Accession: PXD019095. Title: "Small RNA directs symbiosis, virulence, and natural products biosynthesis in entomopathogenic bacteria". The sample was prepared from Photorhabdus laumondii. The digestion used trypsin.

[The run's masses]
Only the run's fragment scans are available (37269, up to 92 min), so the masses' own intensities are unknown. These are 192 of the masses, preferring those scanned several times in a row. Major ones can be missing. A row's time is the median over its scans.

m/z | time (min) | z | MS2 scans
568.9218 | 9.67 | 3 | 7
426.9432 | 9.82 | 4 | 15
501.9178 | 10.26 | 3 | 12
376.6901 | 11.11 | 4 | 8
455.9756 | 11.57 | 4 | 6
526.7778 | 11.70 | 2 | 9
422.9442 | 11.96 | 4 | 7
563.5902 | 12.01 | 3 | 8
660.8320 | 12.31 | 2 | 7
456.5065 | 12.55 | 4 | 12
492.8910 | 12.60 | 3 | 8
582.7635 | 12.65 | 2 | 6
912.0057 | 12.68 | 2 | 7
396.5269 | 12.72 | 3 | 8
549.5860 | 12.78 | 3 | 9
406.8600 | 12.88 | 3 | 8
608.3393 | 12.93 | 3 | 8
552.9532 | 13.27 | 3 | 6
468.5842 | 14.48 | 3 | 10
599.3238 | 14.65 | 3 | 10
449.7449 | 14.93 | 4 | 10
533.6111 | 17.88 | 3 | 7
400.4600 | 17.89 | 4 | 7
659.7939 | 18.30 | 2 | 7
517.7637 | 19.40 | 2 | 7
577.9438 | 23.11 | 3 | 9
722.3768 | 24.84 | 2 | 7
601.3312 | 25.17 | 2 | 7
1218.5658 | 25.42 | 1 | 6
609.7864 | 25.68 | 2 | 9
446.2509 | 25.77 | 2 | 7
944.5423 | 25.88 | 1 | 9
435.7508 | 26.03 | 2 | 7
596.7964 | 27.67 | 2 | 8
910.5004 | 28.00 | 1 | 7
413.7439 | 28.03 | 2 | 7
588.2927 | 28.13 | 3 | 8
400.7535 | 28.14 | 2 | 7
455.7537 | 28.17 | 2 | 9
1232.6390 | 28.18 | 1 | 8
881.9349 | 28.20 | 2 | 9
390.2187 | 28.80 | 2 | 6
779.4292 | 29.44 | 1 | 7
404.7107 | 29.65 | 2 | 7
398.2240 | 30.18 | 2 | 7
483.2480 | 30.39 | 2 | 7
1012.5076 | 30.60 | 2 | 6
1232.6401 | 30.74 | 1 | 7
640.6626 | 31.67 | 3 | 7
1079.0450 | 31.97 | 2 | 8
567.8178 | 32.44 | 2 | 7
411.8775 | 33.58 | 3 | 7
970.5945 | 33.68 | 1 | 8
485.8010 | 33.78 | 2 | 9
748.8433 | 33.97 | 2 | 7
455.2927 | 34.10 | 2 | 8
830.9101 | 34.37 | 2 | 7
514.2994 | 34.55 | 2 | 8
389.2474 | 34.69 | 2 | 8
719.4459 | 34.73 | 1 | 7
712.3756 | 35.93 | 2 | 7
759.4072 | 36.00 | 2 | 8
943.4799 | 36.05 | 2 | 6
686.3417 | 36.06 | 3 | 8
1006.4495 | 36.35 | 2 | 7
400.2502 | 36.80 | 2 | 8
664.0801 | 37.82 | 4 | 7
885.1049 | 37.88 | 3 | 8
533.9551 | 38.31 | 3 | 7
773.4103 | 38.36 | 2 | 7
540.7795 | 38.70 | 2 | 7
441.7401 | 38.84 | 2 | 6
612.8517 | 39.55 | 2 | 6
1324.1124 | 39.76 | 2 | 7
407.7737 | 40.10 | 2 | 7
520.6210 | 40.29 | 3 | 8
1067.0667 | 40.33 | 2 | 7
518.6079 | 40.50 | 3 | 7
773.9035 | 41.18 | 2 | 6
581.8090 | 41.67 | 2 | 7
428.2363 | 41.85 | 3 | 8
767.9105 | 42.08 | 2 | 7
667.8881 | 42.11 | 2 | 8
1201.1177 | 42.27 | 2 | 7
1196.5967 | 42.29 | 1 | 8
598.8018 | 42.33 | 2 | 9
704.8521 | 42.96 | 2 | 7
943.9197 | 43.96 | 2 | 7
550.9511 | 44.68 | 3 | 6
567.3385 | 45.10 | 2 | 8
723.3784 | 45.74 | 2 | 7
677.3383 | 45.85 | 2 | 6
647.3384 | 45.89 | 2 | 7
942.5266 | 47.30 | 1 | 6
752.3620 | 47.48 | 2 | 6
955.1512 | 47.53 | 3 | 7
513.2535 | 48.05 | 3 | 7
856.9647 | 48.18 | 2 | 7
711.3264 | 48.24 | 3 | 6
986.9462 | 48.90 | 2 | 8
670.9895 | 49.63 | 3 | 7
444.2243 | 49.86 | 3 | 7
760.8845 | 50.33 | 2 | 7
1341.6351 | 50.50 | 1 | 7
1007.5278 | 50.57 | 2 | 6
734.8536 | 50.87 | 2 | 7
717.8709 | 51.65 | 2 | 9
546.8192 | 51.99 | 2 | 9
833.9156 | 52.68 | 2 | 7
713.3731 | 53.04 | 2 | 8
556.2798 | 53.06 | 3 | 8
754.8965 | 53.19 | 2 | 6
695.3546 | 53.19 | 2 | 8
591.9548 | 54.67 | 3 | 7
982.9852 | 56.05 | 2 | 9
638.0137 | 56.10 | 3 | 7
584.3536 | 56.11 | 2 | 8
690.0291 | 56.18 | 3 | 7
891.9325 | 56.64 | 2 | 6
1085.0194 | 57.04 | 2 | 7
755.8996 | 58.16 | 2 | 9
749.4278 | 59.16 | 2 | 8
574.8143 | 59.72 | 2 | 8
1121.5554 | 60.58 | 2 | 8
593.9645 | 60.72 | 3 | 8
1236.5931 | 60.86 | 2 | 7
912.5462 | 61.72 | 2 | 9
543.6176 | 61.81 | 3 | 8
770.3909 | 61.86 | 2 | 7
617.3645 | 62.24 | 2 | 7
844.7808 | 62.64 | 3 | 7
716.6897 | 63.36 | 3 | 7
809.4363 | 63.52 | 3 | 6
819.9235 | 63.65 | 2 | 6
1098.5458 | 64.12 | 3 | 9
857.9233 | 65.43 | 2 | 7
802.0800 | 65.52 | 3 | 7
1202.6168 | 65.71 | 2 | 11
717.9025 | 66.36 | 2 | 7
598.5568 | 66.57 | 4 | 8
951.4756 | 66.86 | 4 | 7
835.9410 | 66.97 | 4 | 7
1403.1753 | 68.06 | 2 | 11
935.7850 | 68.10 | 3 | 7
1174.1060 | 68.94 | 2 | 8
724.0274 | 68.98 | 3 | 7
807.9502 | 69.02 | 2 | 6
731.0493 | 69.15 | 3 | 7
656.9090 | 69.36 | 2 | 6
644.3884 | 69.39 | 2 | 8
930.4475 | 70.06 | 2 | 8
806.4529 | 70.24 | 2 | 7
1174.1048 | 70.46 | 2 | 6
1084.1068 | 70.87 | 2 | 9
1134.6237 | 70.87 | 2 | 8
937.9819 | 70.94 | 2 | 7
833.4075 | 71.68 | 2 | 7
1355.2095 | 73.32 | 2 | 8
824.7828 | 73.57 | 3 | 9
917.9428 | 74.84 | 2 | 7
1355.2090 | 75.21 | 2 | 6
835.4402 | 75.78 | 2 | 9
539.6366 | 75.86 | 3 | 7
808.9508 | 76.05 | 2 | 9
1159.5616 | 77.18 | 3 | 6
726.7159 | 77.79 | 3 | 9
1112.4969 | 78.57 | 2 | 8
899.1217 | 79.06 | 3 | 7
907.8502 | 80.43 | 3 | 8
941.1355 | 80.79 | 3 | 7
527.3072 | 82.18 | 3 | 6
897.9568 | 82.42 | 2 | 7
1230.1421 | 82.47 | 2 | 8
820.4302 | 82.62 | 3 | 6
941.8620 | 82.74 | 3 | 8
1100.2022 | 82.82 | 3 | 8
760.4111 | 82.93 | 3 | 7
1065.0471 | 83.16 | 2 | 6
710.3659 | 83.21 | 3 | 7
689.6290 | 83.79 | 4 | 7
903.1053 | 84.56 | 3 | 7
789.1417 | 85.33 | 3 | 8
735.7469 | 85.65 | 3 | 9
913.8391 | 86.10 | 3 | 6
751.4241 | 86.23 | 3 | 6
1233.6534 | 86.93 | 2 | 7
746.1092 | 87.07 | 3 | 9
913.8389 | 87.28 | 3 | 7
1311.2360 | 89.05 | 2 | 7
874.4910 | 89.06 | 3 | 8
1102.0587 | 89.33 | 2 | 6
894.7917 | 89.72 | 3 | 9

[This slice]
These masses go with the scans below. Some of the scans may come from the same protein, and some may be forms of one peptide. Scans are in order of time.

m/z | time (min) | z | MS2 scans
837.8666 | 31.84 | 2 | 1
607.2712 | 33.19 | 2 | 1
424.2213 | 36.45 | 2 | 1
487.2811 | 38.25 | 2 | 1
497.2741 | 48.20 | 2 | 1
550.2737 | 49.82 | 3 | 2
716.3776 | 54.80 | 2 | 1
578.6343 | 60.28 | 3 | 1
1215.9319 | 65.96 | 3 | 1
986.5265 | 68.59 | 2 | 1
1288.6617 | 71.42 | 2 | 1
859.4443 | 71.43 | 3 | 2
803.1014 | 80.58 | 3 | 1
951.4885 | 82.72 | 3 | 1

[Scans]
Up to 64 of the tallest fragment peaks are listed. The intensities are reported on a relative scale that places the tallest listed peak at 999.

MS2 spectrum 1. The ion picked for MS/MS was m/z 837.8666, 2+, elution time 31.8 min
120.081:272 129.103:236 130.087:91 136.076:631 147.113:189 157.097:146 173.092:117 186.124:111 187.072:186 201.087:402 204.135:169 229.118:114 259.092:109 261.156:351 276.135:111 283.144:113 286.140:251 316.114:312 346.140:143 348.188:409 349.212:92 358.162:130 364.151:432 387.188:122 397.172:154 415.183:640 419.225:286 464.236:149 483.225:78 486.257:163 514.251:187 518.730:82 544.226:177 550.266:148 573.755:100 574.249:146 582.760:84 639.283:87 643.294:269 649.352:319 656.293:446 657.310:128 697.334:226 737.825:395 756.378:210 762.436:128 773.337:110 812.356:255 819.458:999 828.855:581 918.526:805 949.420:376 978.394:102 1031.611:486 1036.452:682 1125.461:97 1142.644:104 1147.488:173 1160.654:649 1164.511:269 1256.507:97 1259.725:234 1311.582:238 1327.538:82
Peaks accounted for: imm F = 120.08 | y1-H2O = 129.10 | y1-NH3 = 130.09 | imm Y = 136.08 | y1 = 147.11 | a2 = 173.09 | y2-H2O = 186.12 | b2 = 201.09 | y2 = 204.14 | y3 = 261.16 | FQ internal = 276.14 | b3-H2O = 346.14 | y4 = 348.19 | b3 = 364.15 | y5 = 419.23 | y10^2 = 518.73 | y6 = 550.27 | y11-H2O^2 = 573.76 | y11-NH3^2 = 574.25 | y11^2 = 582.76 | b5 = 639.28 | y12^2 = 656.29 | y7 = 697.33 | y13^2 = 737.83 | y14^2 = 773.34 | y8 = 812.36 | p-H2O^2 = 828.86 | y9 = 949.42 | b8 = 978.39 | y10 = 1036.45 | b9 = 1125.46 | y11-NH3 = 1147.49 | y11 = 1164.51 | b10 = 1256.51 | y12 = 1311.58 | b11 = 1327.54
Candidates, best first: {"EAYFQSHDFMASGGK": 0.99}
From: Phospholipid-binding lipoprotein MlaA (mlaA, A0A6L9JR02)

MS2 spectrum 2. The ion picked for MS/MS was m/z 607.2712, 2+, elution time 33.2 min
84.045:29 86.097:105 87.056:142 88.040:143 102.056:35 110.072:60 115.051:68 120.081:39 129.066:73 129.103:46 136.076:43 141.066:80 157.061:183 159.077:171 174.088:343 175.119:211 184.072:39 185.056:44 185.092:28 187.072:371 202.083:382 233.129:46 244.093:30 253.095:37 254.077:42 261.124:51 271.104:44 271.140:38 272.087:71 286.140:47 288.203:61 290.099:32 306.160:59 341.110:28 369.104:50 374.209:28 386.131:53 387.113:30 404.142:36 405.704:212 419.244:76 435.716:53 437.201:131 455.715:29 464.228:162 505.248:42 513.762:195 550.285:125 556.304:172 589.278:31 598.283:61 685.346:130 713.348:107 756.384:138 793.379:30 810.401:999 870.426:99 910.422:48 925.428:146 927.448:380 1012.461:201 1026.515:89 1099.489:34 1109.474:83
Peaks accounted for: imm L/I = 86.10 | a1 = 87.06 | imm D = 88.04 | imm Y = 136.08 | a2 = 174.09 | y1 = 175.12 | b2-H2O = 184.07 | b2-NH3 = 185.06 | b2 = 202.08 | PY-CO internal = 233.13 | PY internal = 261.12 | b3-H2O = 271.10 | b3-NH3 = 272.09 | SSD internal = 290.10 | y2 = 306.16 | PYL internal = 374.21 | b4-H2O = 386.13 | b4-NH3 = 387.11 | b4 = 404.14 | y6^2 = 405.70 | y3 = 437.20 | PYLM internal = 505.25 | y4 = 550.29 | y5 = 713.35 | y6-NH3 = 793.38 | y6 = 810.40 | y7 = 925.43 | y8 = 1012.46 | y9 = 1099.49
Candidates, best first: {"NSSDPYLMMR": 0.99}
From: Phospholipid-binding lipoprotein MlaA (mlaA, A0A6L9JR02)

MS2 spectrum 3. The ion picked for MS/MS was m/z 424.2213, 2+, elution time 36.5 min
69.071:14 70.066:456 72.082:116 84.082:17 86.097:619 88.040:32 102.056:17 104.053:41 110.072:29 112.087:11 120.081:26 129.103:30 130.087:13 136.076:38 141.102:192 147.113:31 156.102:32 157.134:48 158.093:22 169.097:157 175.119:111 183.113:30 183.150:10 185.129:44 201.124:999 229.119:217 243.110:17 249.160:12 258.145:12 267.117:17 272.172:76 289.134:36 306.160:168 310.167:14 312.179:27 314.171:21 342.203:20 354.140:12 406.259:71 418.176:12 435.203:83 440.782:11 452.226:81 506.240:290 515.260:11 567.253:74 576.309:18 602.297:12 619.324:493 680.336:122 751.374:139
Peaks accounted for: imm L/I = 86.10 | a1 = 88.04 | imm E = 102.06 | imm M = 104.05 | imm R-NH3 = 112.09 | LA-CO internal = 157.13 | y1-NH3 = 158.09 | y1 = 175.12 | LA internal = 185.13 | a2 = 201.12 | b2 = 229.12 | y2-NH3 = 289.13 | y2 = 306.16 | y5^2 = 310.17 | LAE internal = 314.17 | b3 = 342.20 | y3-NH3 = 418.18 | y3 = 435.20 | y4 = 506.24 | y5-NH3 = 602.30 | y5 = 619.32
Candidates, best first: {"DILAEMR": 0.99}
From: Inositol-1-monophosphatase (suhB, A0A6L9JSM5)

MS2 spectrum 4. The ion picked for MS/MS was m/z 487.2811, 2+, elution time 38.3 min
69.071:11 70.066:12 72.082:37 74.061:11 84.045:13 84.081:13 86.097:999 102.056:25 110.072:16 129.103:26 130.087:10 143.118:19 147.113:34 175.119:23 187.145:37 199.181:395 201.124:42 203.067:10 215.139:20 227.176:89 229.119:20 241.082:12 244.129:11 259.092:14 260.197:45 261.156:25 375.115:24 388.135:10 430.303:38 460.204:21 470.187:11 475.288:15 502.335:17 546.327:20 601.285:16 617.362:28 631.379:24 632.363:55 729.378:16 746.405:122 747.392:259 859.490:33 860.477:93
Peaks accounted for: imm K-NH3 = 84.08 | imm L/I = 86.10 | y1-H2O = 129.10 | y1-NH3 = 130.09 | y1 = 147.11 | a2 = 199.18 | LD-CO internal = 201.12 | DS internal = 203.07 | b2 = 227.18 | LD internal = 229.12 | y2 = 260.20 | DSDG internal = 375.12 | y4 = 430.30 | b6 = 601.29 | y6 = 632.36 | y7-H2O = 729.38 | y7 = 747.39 | y8 = 860.48
Candidates, best first: {"LLDSDGLLK": 0.99}
From: Phospholipid-binding lipoprotein MlaA (mlaA, A0A6L9JR02)

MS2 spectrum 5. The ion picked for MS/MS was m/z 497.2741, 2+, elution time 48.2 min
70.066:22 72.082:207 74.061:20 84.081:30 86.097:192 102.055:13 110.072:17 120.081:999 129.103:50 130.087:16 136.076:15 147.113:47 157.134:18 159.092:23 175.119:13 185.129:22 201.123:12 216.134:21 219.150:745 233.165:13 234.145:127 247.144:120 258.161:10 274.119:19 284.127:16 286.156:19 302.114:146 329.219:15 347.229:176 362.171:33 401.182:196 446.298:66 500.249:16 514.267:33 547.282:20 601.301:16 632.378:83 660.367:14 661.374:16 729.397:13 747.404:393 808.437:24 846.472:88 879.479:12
Peaks accounted for: imm V = 72.08 | imm K-NH3 = 84.08 | imm L/I = 86.10 | imm F = 120.08 | y1-H2O = 129.10 | y1-NH3 = 130.09 | y1 = 147.11 | imm W = 159.09 | LS internal = 201.12 | y2-H2O = 216.13 | a2 = 219.15 | y2 = 234.15 | b2 = 247.14 | WV-CO internal = 258.16 | DW-CO internal = 274.12 | WV internal = 286.16 | DW internal = 302.11 | y3-H2O = 329.22 | y3 = 347.23 | b3 = 362.17 | VDW internal = 401.18 | y4 = 446.30 | VDWV internal = 500.25 | DWVL internal = 514.27 | y5 = 632.38 | y6-H2O = 729.40 | y6 = 747.40 | y7 = 846.47
Candidates, best first: {"FVDWVLSK": 0.99}
From: Extracellular solute-binding protein (GPY51_08730, A0A6L9JQH3)

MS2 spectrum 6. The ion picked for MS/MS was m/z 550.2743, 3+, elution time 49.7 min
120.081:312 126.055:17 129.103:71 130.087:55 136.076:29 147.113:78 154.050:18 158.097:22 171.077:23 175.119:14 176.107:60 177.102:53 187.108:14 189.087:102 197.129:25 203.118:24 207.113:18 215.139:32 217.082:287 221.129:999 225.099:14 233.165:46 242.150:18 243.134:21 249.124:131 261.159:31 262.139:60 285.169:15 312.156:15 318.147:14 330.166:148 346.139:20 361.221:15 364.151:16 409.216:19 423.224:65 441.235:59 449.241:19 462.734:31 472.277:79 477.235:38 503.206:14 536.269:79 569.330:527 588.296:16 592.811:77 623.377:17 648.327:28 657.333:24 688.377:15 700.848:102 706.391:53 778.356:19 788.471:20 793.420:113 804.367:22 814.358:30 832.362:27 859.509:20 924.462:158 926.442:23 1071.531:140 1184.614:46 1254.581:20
Peaks accounted for: imm F = 120.08 | y1-H2O = 129.10 | y1-NH3 = 130.09 | y1 = 147.11 | SE-CO internal = 189.09 | EL-CO internal = 215.14 | SE internal = 217.08 | a2 = 221.13 | SH internal = 225.10 | LF-CO internal = 233.17 | EL internal = 243.13 | b2 = 249.12 | LF internal = 261.16 | y2 = 262.14 | y5^2 = 285.17 | SEL-H2O internal = 312.16 | b3-H2O = 318.15 | SEL internal = 330.17 | FSE-H2O internal = 346.14 | FSE internal = 364.15 | PPLD internal = 423.22 | y8^2 = 462.73 | y4 = 472.28 | FSEL internal = 477.24 | FMSH internal = 503.21 | y9^2 = 536.27 | y5 = 569.33 | y10^2 = 592.81 | y11-H2O^2 = 648.33 | y11^2 = 657.33 | y6-H2O = 688.38 | y12^2 = 700.85 | y6 = 706.39 | y7 = 793.42 | y8 = 924.46 | y9 = 1071.53 | y10 = 1184.61
Candidates, best first: {"TFSELFMSHPPLDK": 0.99}
From: Protease HtpX (htpX, Q7N3N4)

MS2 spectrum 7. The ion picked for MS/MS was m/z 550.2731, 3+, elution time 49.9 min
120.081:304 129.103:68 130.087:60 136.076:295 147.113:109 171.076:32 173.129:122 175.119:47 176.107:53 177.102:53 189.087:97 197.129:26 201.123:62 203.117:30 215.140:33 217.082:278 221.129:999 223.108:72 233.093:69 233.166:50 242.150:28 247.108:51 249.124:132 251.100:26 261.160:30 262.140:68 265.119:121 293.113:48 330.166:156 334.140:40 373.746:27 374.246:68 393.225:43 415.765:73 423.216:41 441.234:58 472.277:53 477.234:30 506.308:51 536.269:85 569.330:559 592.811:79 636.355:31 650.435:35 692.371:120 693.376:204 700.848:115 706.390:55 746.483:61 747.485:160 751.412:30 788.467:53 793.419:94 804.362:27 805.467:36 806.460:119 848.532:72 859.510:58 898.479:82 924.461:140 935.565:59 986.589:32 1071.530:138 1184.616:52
Same precursor as scan 6 and at about the same time. Recurring here: that scan's y6, y7, y8, y9, y9^2, y10, y10^2 and y12^2.
Peaks accounted for: imm F = 120.08 | y1-H2O = 129.10 | y1-NH3 = 130.09 | y1 = 147.11 | SE-CO internal = 189.09 | SE internal = 217.08 | a2 = 221.13 | LF-CO internal = 233.17 | b2 = 249.12 | LF internal = 261.16 | y2 = 262.14 | SEL internal = 330.17 | y4 = 472.28 | FSEL internal = 477.23 | y9^2 = 536.27 | y5 = 569.33 | y10^2 = 592.81 | y12^2 = 700.85 | y6 = 706.39 | y7 = 793.42 | y8 = 924.46 | y9 = 1071.53 | y10 = 1184.62
Candidates, best first: {"TFSELFMSHPPLDK": 0.99}
From: Protease HtpX (htpX, Q7N3N4)

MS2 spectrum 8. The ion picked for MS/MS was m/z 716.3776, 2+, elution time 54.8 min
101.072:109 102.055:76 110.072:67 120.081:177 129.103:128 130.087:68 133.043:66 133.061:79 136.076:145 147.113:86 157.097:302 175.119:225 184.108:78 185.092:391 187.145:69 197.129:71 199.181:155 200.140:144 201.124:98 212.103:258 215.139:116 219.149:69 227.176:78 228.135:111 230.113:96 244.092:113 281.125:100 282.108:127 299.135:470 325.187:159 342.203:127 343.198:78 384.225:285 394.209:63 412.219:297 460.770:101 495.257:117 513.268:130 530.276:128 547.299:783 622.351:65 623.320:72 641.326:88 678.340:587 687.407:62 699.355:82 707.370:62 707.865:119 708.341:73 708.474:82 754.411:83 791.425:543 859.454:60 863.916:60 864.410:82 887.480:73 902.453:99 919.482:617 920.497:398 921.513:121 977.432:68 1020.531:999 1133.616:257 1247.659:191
Peaks accounted for: imm Q = 101.07 | imm F = 120.08 | a2 = 157.10 | y1 = 175.12 | PN-CO internal = 184.11 | b2 = 185.09 | LT-CO internal = 187.15 | LT-H2O internal = 197.13 | NL-CO internal = 200.14 | PN internal = 212.10 | LT internal = 215.14 | NL internal = 228.14 | TQ internal = 230.11 | b3-H2O = 281.13 | b3-NH3 = 282.11 | b3 = 299.14 | PNL internal = 325.19 | LTQ internal = 343.20 | a4 = 384.23 | b4-H2O = 394.21 | b4 = 412.22 | b5-H2O = 495.26 | b5 = 513.27 | y4-NH3 = 530.28 | y4 = 547.30 | b6-H2O = 623.32 | b6 = 641.33 | y5 = 678.34 | p-H2O^2 = 707.37 | p-NH3^2 = 707.87 | b7 = 754.41 | y6 = 791.43 | y7-NH3 = 902.45 | y7 = 919.48 | y7 isotope = 920.50 | y7 2nd isotope = 921.51 | y8 = 1020.53 | y9 = 1133.62 | y10 = 1247.66
Candidates, best first: {"SPNLTQIMPQFR": 0.99}
From: Extracellular solute-binding protein (GPY51_08730, A0A6L9JQH3)

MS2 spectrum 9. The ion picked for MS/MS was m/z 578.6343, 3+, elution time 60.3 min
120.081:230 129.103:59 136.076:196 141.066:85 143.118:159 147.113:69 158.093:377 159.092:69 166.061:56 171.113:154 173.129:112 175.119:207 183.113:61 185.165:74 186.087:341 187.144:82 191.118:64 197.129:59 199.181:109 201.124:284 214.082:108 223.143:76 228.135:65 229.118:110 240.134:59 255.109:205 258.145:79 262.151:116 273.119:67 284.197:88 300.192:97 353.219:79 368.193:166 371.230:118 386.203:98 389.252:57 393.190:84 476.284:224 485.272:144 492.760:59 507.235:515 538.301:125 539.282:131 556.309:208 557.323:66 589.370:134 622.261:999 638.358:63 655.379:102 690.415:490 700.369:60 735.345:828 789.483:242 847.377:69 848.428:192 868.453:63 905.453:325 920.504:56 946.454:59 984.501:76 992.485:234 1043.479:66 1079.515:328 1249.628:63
Peaks accounted for: VA-CO internal = 143.12 | a2 = 158.09 | a2 isotope = 159.09 | VA internal = 171.11 | SL-CO internal = 173.13 | y1 = 175.12 | SL-H2O internal = 183.11 | b2 = 186.09 | SL internal = 201.12 | LD internal = 229.12 | AVS-H2O internal = 240.13 | b3-H2O = 255.11 | AVS internal = 258.15 | y2 = 262.15 | b3 = 273.12 | LVA internal = 284.20 | SLV internal = 300.19 | b4-H2O = 368.19 | ASLV internal = 371.23 | b4 = 386.20 | y3 = 393.19 | b5 = 485.27 | y4 = 507.24 | b6-H2O = 538.30 | b6-NH3 = 539.28 | b6 = 556.31 | y5 = 622.26 | b7 = 655.38 | y6 = 735.35 | y7 = 848.43 | b10-H2O = 868.45 | y8 = 905.45 | y9 = 992.49 | y10 = 1079.52 | y12 = 1249.63
Candidates, best first: {"NASLVAVSSGLLDNMSR": 0.99}
From: Protease HtpX (htpX, Q7N3N4)

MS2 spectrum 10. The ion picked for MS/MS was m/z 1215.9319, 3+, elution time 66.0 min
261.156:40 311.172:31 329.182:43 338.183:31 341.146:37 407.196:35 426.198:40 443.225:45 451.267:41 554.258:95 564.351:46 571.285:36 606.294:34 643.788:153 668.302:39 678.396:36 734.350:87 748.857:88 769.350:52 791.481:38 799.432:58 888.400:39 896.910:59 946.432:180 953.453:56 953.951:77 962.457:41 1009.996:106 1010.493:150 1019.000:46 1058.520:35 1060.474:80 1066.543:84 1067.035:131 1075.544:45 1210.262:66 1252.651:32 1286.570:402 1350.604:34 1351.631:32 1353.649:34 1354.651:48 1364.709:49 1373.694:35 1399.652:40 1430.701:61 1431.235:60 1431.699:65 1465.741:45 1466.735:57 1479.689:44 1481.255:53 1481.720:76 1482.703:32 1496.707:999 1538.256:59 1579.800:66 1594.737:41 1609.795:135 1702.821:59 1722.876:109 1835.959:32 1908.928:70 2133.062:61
Peaks accounted for: none
Candidates, best first: unidentified

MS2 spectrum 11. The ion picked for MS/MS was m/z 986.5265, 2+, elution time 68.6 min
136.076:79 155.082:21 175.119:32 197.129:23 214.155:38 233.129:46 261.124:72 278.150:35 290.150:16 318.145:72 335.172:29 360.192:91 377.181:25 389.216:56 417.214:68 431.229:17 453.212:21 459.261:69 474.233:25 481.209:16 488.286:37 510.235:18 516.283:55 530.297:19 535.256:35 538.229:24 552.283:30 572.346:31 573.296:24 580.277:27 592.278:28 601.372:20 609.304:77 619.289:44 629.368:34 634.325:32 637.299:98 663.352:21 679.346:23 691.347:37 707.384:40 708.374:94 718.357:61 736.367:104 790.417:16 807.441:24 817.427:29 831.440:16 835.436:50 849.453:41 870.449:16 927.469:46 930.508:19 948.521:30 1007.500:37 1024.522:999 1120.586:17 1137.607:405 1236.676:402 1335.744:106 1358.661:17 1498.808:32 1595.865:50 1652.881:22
Peaks accounted for: imm Y = 136.08 | GP internal = 155.08 | y1 = 175.12 | PY-CO internal = 233.13 | PY internal = 261.12 | YGP internal = 318.15 | PYV internal = 360.19 | b4 = 377.18 | GPYV internal = 417.21 | LPGY internal = 431.23 | PYVV internal = 459.26 | b5 = 474.23 | YGPY internal = 481.21 | PYVVL internal = 572.35 | a6 = 609.30 | b6-H2O = 619.29 | b6 = 637.30 | y6 = 707.38 | a7 = 708.37 | b7-H2O = 718.36 | b7 = 736.37 | a8 = 807.44 | b8-H2O = 817.43 | b8 = 835.44 | y7 = 870.45 | y8 = 927.47 | b9-H2O = 930.51 | b9 = 948.52 | y9-NH3 = 1007.50 | y9 = 1024.52 | y10-NH3 = 1120.59 | y10 = 1137.61 | y11 = 1236.68 | y12 = 1335.74 | y13 = 1498.81 | y14 = 1595.87 | y15 = 1652.88
Candidates, best first: {"VGYGPYVVLPGYGNFTLR": 0.90}
From: Phospholipid-binding lipoprotein MlaA (mlaA, A0A6L9JR02)

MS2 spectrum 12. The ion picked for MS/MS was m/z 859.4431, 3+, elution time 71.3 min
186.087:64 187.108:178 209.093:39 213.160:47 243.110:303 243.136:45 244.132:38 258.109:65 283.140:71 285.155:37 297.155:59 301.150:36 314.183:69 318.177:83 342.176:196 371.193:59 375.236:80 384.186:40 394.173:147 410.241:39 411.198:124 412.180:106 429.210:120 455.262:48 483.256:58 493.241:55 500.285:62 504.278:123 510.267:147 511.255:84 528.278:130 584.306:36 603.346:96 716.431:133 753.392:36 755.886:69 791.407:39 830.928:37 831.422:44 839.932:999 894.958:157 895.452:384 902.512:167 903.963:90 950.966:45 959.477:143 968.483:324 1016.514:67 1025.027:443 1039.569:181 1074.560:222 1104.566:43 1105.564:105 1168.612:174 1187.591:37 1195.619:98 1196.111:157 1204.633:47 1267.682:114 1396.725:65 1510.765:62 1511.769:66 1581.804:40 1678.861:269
Peaks accounted for: GQ internal = 186.09 | b2 = 187.11 | VI internal = 213.16 | GGQ internal = 243.11 | IE internal = 243.14 | b3 = 244.13 | EQ internal = 258.11 | b4-H2O = 283.14 | GQV internal = 285.16 | QPA internal = 297.16 | b4 = 301.15 | VGGQ internal = 342.18 | IEQ internal = 371.19 | y3 = 375.24 | b5-H2O = 411.20 | b5-NH3 = 412.18 | b5 = 429.21 | a6 = 500.29 | y4 = 504.28 | b6-H2O = 510.27 | b6-NH3 = 511.26 | b6 = 528.28 | y5 = 603.35 | y6 = 716.43 | y12^2 = 755.89 | y13^2 = 791.41 | y14-H2O^2 = 830.93 | y14-NH3^2 = 831.42 | y14^2 = 839.93 | y15-H2O^2 = 894.96 | y15-NH3^2 = 895.45 | y7 = 902.51 | y15^2 = 903.96 | y16-H2O^2 = 959.48 | y16^2 = 968.48 | y17-NH3^2 = 1016.51 | y17^2 = 1025.03 | y8 = 1039.57 | y18^2 = 1074.56 | y9 = 1168.61 | y21^2 = 1195.62 | y21^2 isotope = 1196.11 | y10 = 1267.68 | y11 = 1396.73 | y12 = 1510.77 | y12 isotope = 1511.77 | y13 = 1581.80 | y14 = 1678.86
Candidates, best first: {"SVGGQVIEQPANEVEHWLVETVR": 0.99}
From: Protease HtpX (htpX, Q7N3N4)

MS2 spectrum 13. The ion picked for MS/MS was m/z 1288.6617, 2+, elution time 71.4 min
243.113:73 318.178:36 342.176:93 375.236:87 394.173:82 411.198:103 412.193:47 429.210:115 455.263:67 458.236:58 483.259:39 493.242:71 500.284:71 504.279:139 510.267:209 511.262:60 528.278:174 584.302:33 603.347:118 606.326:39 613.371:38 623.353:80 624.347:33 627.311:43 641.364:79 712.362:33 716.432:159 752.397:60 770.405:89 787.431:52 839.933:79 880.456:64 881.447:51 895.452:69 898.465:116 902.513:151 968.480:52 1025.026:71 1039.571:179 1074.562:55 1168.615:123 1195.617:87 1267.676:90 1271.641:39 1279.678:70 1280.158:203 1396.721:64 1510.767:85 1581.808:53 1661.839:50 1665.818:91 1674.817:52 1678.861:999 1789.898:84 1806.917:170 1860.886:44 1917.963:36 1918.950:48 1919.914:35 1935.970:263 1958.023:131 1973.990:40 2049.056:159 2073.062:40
Same neutral mass as scan 12, at another charge and at about the same time. The peaks in common include scan 12's y12, y13, y14, y14^2, y16^2, y17^2, y18^2 and y21^2.
Peaks accounted for: GGQ internal = 243.11 | VGGQ internal = 342.18 | y3 = 375.24 | b5-H2O = 411.20 | b5 = 429.21 | a6 = 500.28 | y4 = 504.28 | b6-H2O = 510.27 | b6-H2O isotope = 511.26 | b6 = 528.28 | y5 = 603.35 | a7 = 613.37 | b7-H2O = 623.35 | b7-H2O isotope = 624.35 | b7 = 641.36 | y6 = 716.43 | b8-H2O = 752.40 | b8 = 770.41 | y14^2 = 839.93 | b9-H2O = 880.46 | b9-NH3 = 881.45 | y15-NH3^2 = 895.45 | b9 = 898.47 | y7 = 902.51 | y16^2 = 968.48 | y17^2 = 1025.03 | y8 = 1039.57 | y18^2 = 1074.56 | y9 = 1168.62 | y21^2 = 1195.62 | y10 = 1267.68 | p-NH3^2 = 1280.16 | y11 = 1396.72 | y12 = 1510.77 | y13 = 1581.81 | y14-NH3 = 1661.84 | b16 = 1674.82 | y14 = 1678.86 | y15-NH3 = 1789.90 | y15 = 1806.92 | b17 = 1860.89 | y16-H2O = 1917.96 | y16-NH3 = 1918.95 | y16 = 1935.97 | b18 = 1973.99 | y17 = 2049.06 | b19 = 2073.06
Candidates, best first: {"SVGGQVIEQPANEVEHWLVETVR": 0.99}
From: Protease HtpX (htpX, Q7N3N4)

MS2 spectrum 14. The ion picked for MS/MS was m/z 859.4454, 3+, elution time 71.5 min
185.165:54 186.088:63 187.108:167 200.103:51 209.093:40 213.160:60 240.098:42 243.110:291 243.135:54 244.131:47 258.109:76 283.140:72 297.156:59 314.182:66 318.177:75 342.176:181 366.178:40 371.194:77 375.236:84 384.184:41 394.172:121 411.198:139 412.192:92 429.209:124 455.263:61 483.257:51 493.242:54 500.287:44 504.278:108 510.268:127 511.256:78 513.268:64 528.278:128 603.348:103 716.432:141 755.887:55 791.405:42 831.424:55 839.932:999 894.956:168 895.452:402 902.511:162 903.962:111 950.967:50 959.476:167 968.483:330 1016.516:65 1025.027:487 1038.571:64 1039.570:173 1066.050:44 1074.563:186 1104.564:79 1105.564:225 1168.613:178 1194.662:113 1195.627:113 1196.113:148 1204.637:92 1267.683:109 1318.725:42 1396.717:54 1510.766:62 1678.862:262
The same neutral mass as scan 13, at another charge and at about the same time. Recurring here: that scan's y10, y11, y12, y14, y14^2, y16^2, y17^2 and y18^2.
Peaks accounted for: VI-CO internal = 185.17 | GQ internal = 186.09 | b2 = 187.11 | VI internal = 213.16 | EQ-H2O internal = 240.10 | GGQ internal = 243.11 | IE internal = 243.14 | b3 = 244.13 | EQ internal = 258.11 | b4-H2O = 283.14 | QPA internal = 297.16 | VGGQ internal = 342.18 | VEH internal = 366.18 | IEQ internal = 371.19 | y3 = 375.24 | b5-H2O = 411.20 | b5 = 429.21 | a6 = 500.29 | y4 = 504.28 | b6-H2O = 510.27 | b6-NH3 = 511.26 | b6 = 528.28 | y5 = 603.35 | y6 = 716.43 | y12^2 = 755.89 | y13^2 = 791.41 | y14-NH3^2 = 831.42 | y14^2 = 839.93 | y15-H2O^2 = 894.96 | y15-NH3^2 = 895.45 | y7 = 902.51 | y15^2 = 903.96 | y16-H2O^2 = 959.48 | y16^2 = 968.48 | y17-NH3^2 = 1016.52 | y17^2 = 1025.03 | y8 = 1039.57 | y18-NH3^2 = 1066.05 | y18^2 = 1074.56 | y9 = 1168.61 | y10 = 1267.68 | y11 = 1396.72 | y12 = 1510.77 | y14 = 1678.86
Candidates, best first: {"SVGGQVIEQPANEVEHWLVETVR": 0.99}
From: Protease HtpX (htpX, Q7N3N4)

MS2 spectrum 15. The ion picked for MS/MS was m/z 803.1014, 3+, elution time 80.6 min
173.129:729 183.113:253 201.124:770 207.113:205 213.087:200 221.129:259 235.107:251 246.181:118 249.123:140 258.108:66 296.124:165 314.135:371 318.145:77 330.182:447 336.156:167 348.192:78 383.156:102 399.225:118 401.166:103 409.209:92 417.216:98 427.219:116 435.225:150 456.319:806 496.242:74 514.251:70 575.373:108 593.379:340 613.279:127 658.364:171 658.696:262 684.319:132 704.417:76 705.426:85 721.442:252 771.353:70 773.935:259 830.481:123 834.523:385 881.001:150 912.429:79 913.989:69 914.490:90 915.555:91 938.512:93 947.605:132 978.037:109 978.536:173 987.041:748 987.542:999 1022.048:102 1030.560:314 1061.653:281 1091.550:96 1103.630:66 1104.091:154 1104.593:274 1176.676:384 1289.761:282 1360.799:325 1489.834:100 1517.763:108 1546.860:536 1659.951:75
Peaks accounted for: a2 = 173.13 | b2-H2O = 183.11 | b2 = 201.12 | FS-CO internal = 207.11 | PD internal = 213.09 | TF-CO internal = 221.13 | FS internal = 235.11 | y2 = 246.18 | TF internal = 249.12 | GEA internal = 258.11 | PDT-H2O internal = 296.12 | PDT internal = 314.14 | TFS-H2O internal = 318.15 | b3-H2O = 330.18 | TFS internal = 336.16 | b3 = 348.19 | SPDT internal = 401.17 | b4-H2O = 417.22 | PDTI internal = 427.22 | b4 = 435.23 | y4 = 456.32 | y5 = 593.38 | PDTIGE internal = 613.28 | y6-NH3 = 704.42 | y6 = 721.44 | y14^2 = 773.94 | y15^2 = 830.48 | y7 = 834.52 | y16^2 = 881.00 | y17^2 = 938.51 | y8 = 947.61 | y18-H2O^2 = 978.04 | y18-NH3^2 = 978.54 | y18^2 = 987.04 | y18^2 isotope = 987.54 | y19-NH3^2 = 1022.05 | y19^2 = 1030.56 | y9 = 1061.65 | y20^2 = 1104.09 | y20^2 isotope = 1104.59 | y10 = 1176.68 | y11 = 1289.76 | y12 = 1360.80 | y13 = 1489.83 | y14 = 1546.86 | y15 = 1659.95
Candidates, best first: {"VTFSPDTIGEALDNLLQHPLVK": 0.99}
From: Glutamyl-tRNA reductase (hemA, Q7N587)

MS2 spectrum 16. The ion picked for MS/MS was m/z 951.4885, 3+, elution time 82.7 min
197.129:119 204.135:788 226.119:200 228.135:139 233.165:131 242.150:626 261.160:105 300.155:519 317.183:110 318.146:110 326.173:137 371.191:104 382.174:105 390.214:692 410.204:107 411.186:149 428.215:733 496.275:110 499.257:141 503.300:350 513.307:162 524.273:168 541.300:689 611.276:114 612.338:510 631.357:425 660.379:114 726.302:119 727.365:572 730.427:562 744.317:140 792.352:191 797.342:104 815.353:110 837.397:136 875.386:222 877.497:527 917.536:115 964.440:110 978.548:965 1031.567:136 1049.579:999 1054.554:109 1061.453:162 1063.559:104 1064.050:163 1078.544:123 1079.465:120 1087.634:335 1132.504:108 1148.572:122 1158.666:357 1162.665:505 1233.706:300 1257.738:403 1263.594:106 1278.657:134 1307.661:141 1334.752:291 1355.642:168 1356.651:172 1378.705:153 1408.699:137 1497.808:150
Peaks accounted for: y2 = 204.14 | PQ internal = 226.12 | VQ internal = 228.14 | IQ internal = 242.15 | b3 = 300.16 | EIQ internal = 371.19 | y3 = 390.21 | b4-H2O = 410.20 | b4-NH3 = 411.19 | b4 = 428.22 | y4 = 503.30 | a5 = 513.31 | b5-NH3 = 524.27 | b5 = 541.30 | b6 = 612.34 | y5 = 631.36 | b7 = 727.37 | y6 = 730.43 | y7 = 877.50 | y8 = 978.55 | y9-H2O = 1031.57 | y9 = 1049.58 | y20-H2O^2 = 1054.55 | y20^2 = 1063.56 | y20^2 isotope = 1064.05 | y10 = 1162.67 | y11 = 1233.71 | y12 = 1334.75 | b14 = 1355.64 | b14 isotope = 1356.65 | y13 = 1497.81
Candidates, best first: {"GEIQIADPQSSGTAYTALATFVQLWGK": 0.99}
From: Extracellular solute-binding protein (GPY51_08730, A0A6L9JQH3)
Probable co-eluting peptide: TTTGDGIVAGLQILSAMVR (2+, m/z 952.02): y8 = 917.54 | y10 = 1087.63 | y11 = 1158.67 | y12 = 1257.74

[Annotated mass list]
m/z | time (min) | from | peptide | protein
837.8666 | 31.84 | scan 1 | EAYFQSHDFMASGGK | mlaA
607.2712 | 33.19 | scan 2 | NSSDPYLMMR | mlaA
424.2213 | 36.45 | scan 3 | DILAEMR | suhB
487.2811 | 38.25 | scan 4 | LLDSDGLLK | mlaA
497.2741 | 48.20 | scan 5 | FVDWVLSK | Extracellular solute-binding protein (A0A6L9JQH3)
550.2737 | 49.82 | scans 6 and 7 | TFSELFMSHPPLDK | htpX
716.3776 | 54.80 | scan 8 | SPNLTQIMPQFR | Extracellular solute-binding protein (A0A6L9JQH3)
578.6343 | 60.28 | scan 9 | NASLVAVSSGLLDNMSR | htpX
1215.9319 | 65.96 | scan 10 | unknown | -
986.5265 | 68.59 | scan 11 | VGYGPYVVLPGYGNFTLR | mlaA
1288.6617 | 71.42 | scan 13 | SVGGQVIEQPANEVEHWLVETVR | htpX
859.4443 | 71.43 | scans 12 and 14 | SVGGQVIEQPANEVEHWLVETVR | htpX
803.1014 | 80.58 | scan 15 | VTFSPDTIGEALDNLLQHPLVK | hemA
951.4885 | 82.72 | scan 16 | GEIQIADPQSSGTAYTALATFVQLWGK | Extracellular solute-binding protein (A0A6L9JQH3)

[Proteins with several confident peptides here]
- Scans 1, 2, 4 and 11: 4 peptides of Phospholipid-binding lipoprotein MlaA (mlaA, A0A6L9JR02). These scans cover residues 143-160 and 197-230 of its 250 residues.
- Scans 5, 8 and 16: 3 peptides of Extracellular solute-binding protein (GPY51_08730, A0A6L9JQH3). These scans cover residues 103-114, 162-188 and 272-279 of its 343 residues.
- Scans 6, 7, 9, 12, 13 and 14: 3 peptides of Protease HtpX (htpX, Q7N3N4). These scans cover residues 61-83, 114-130 and 269-282 of its 295 residues.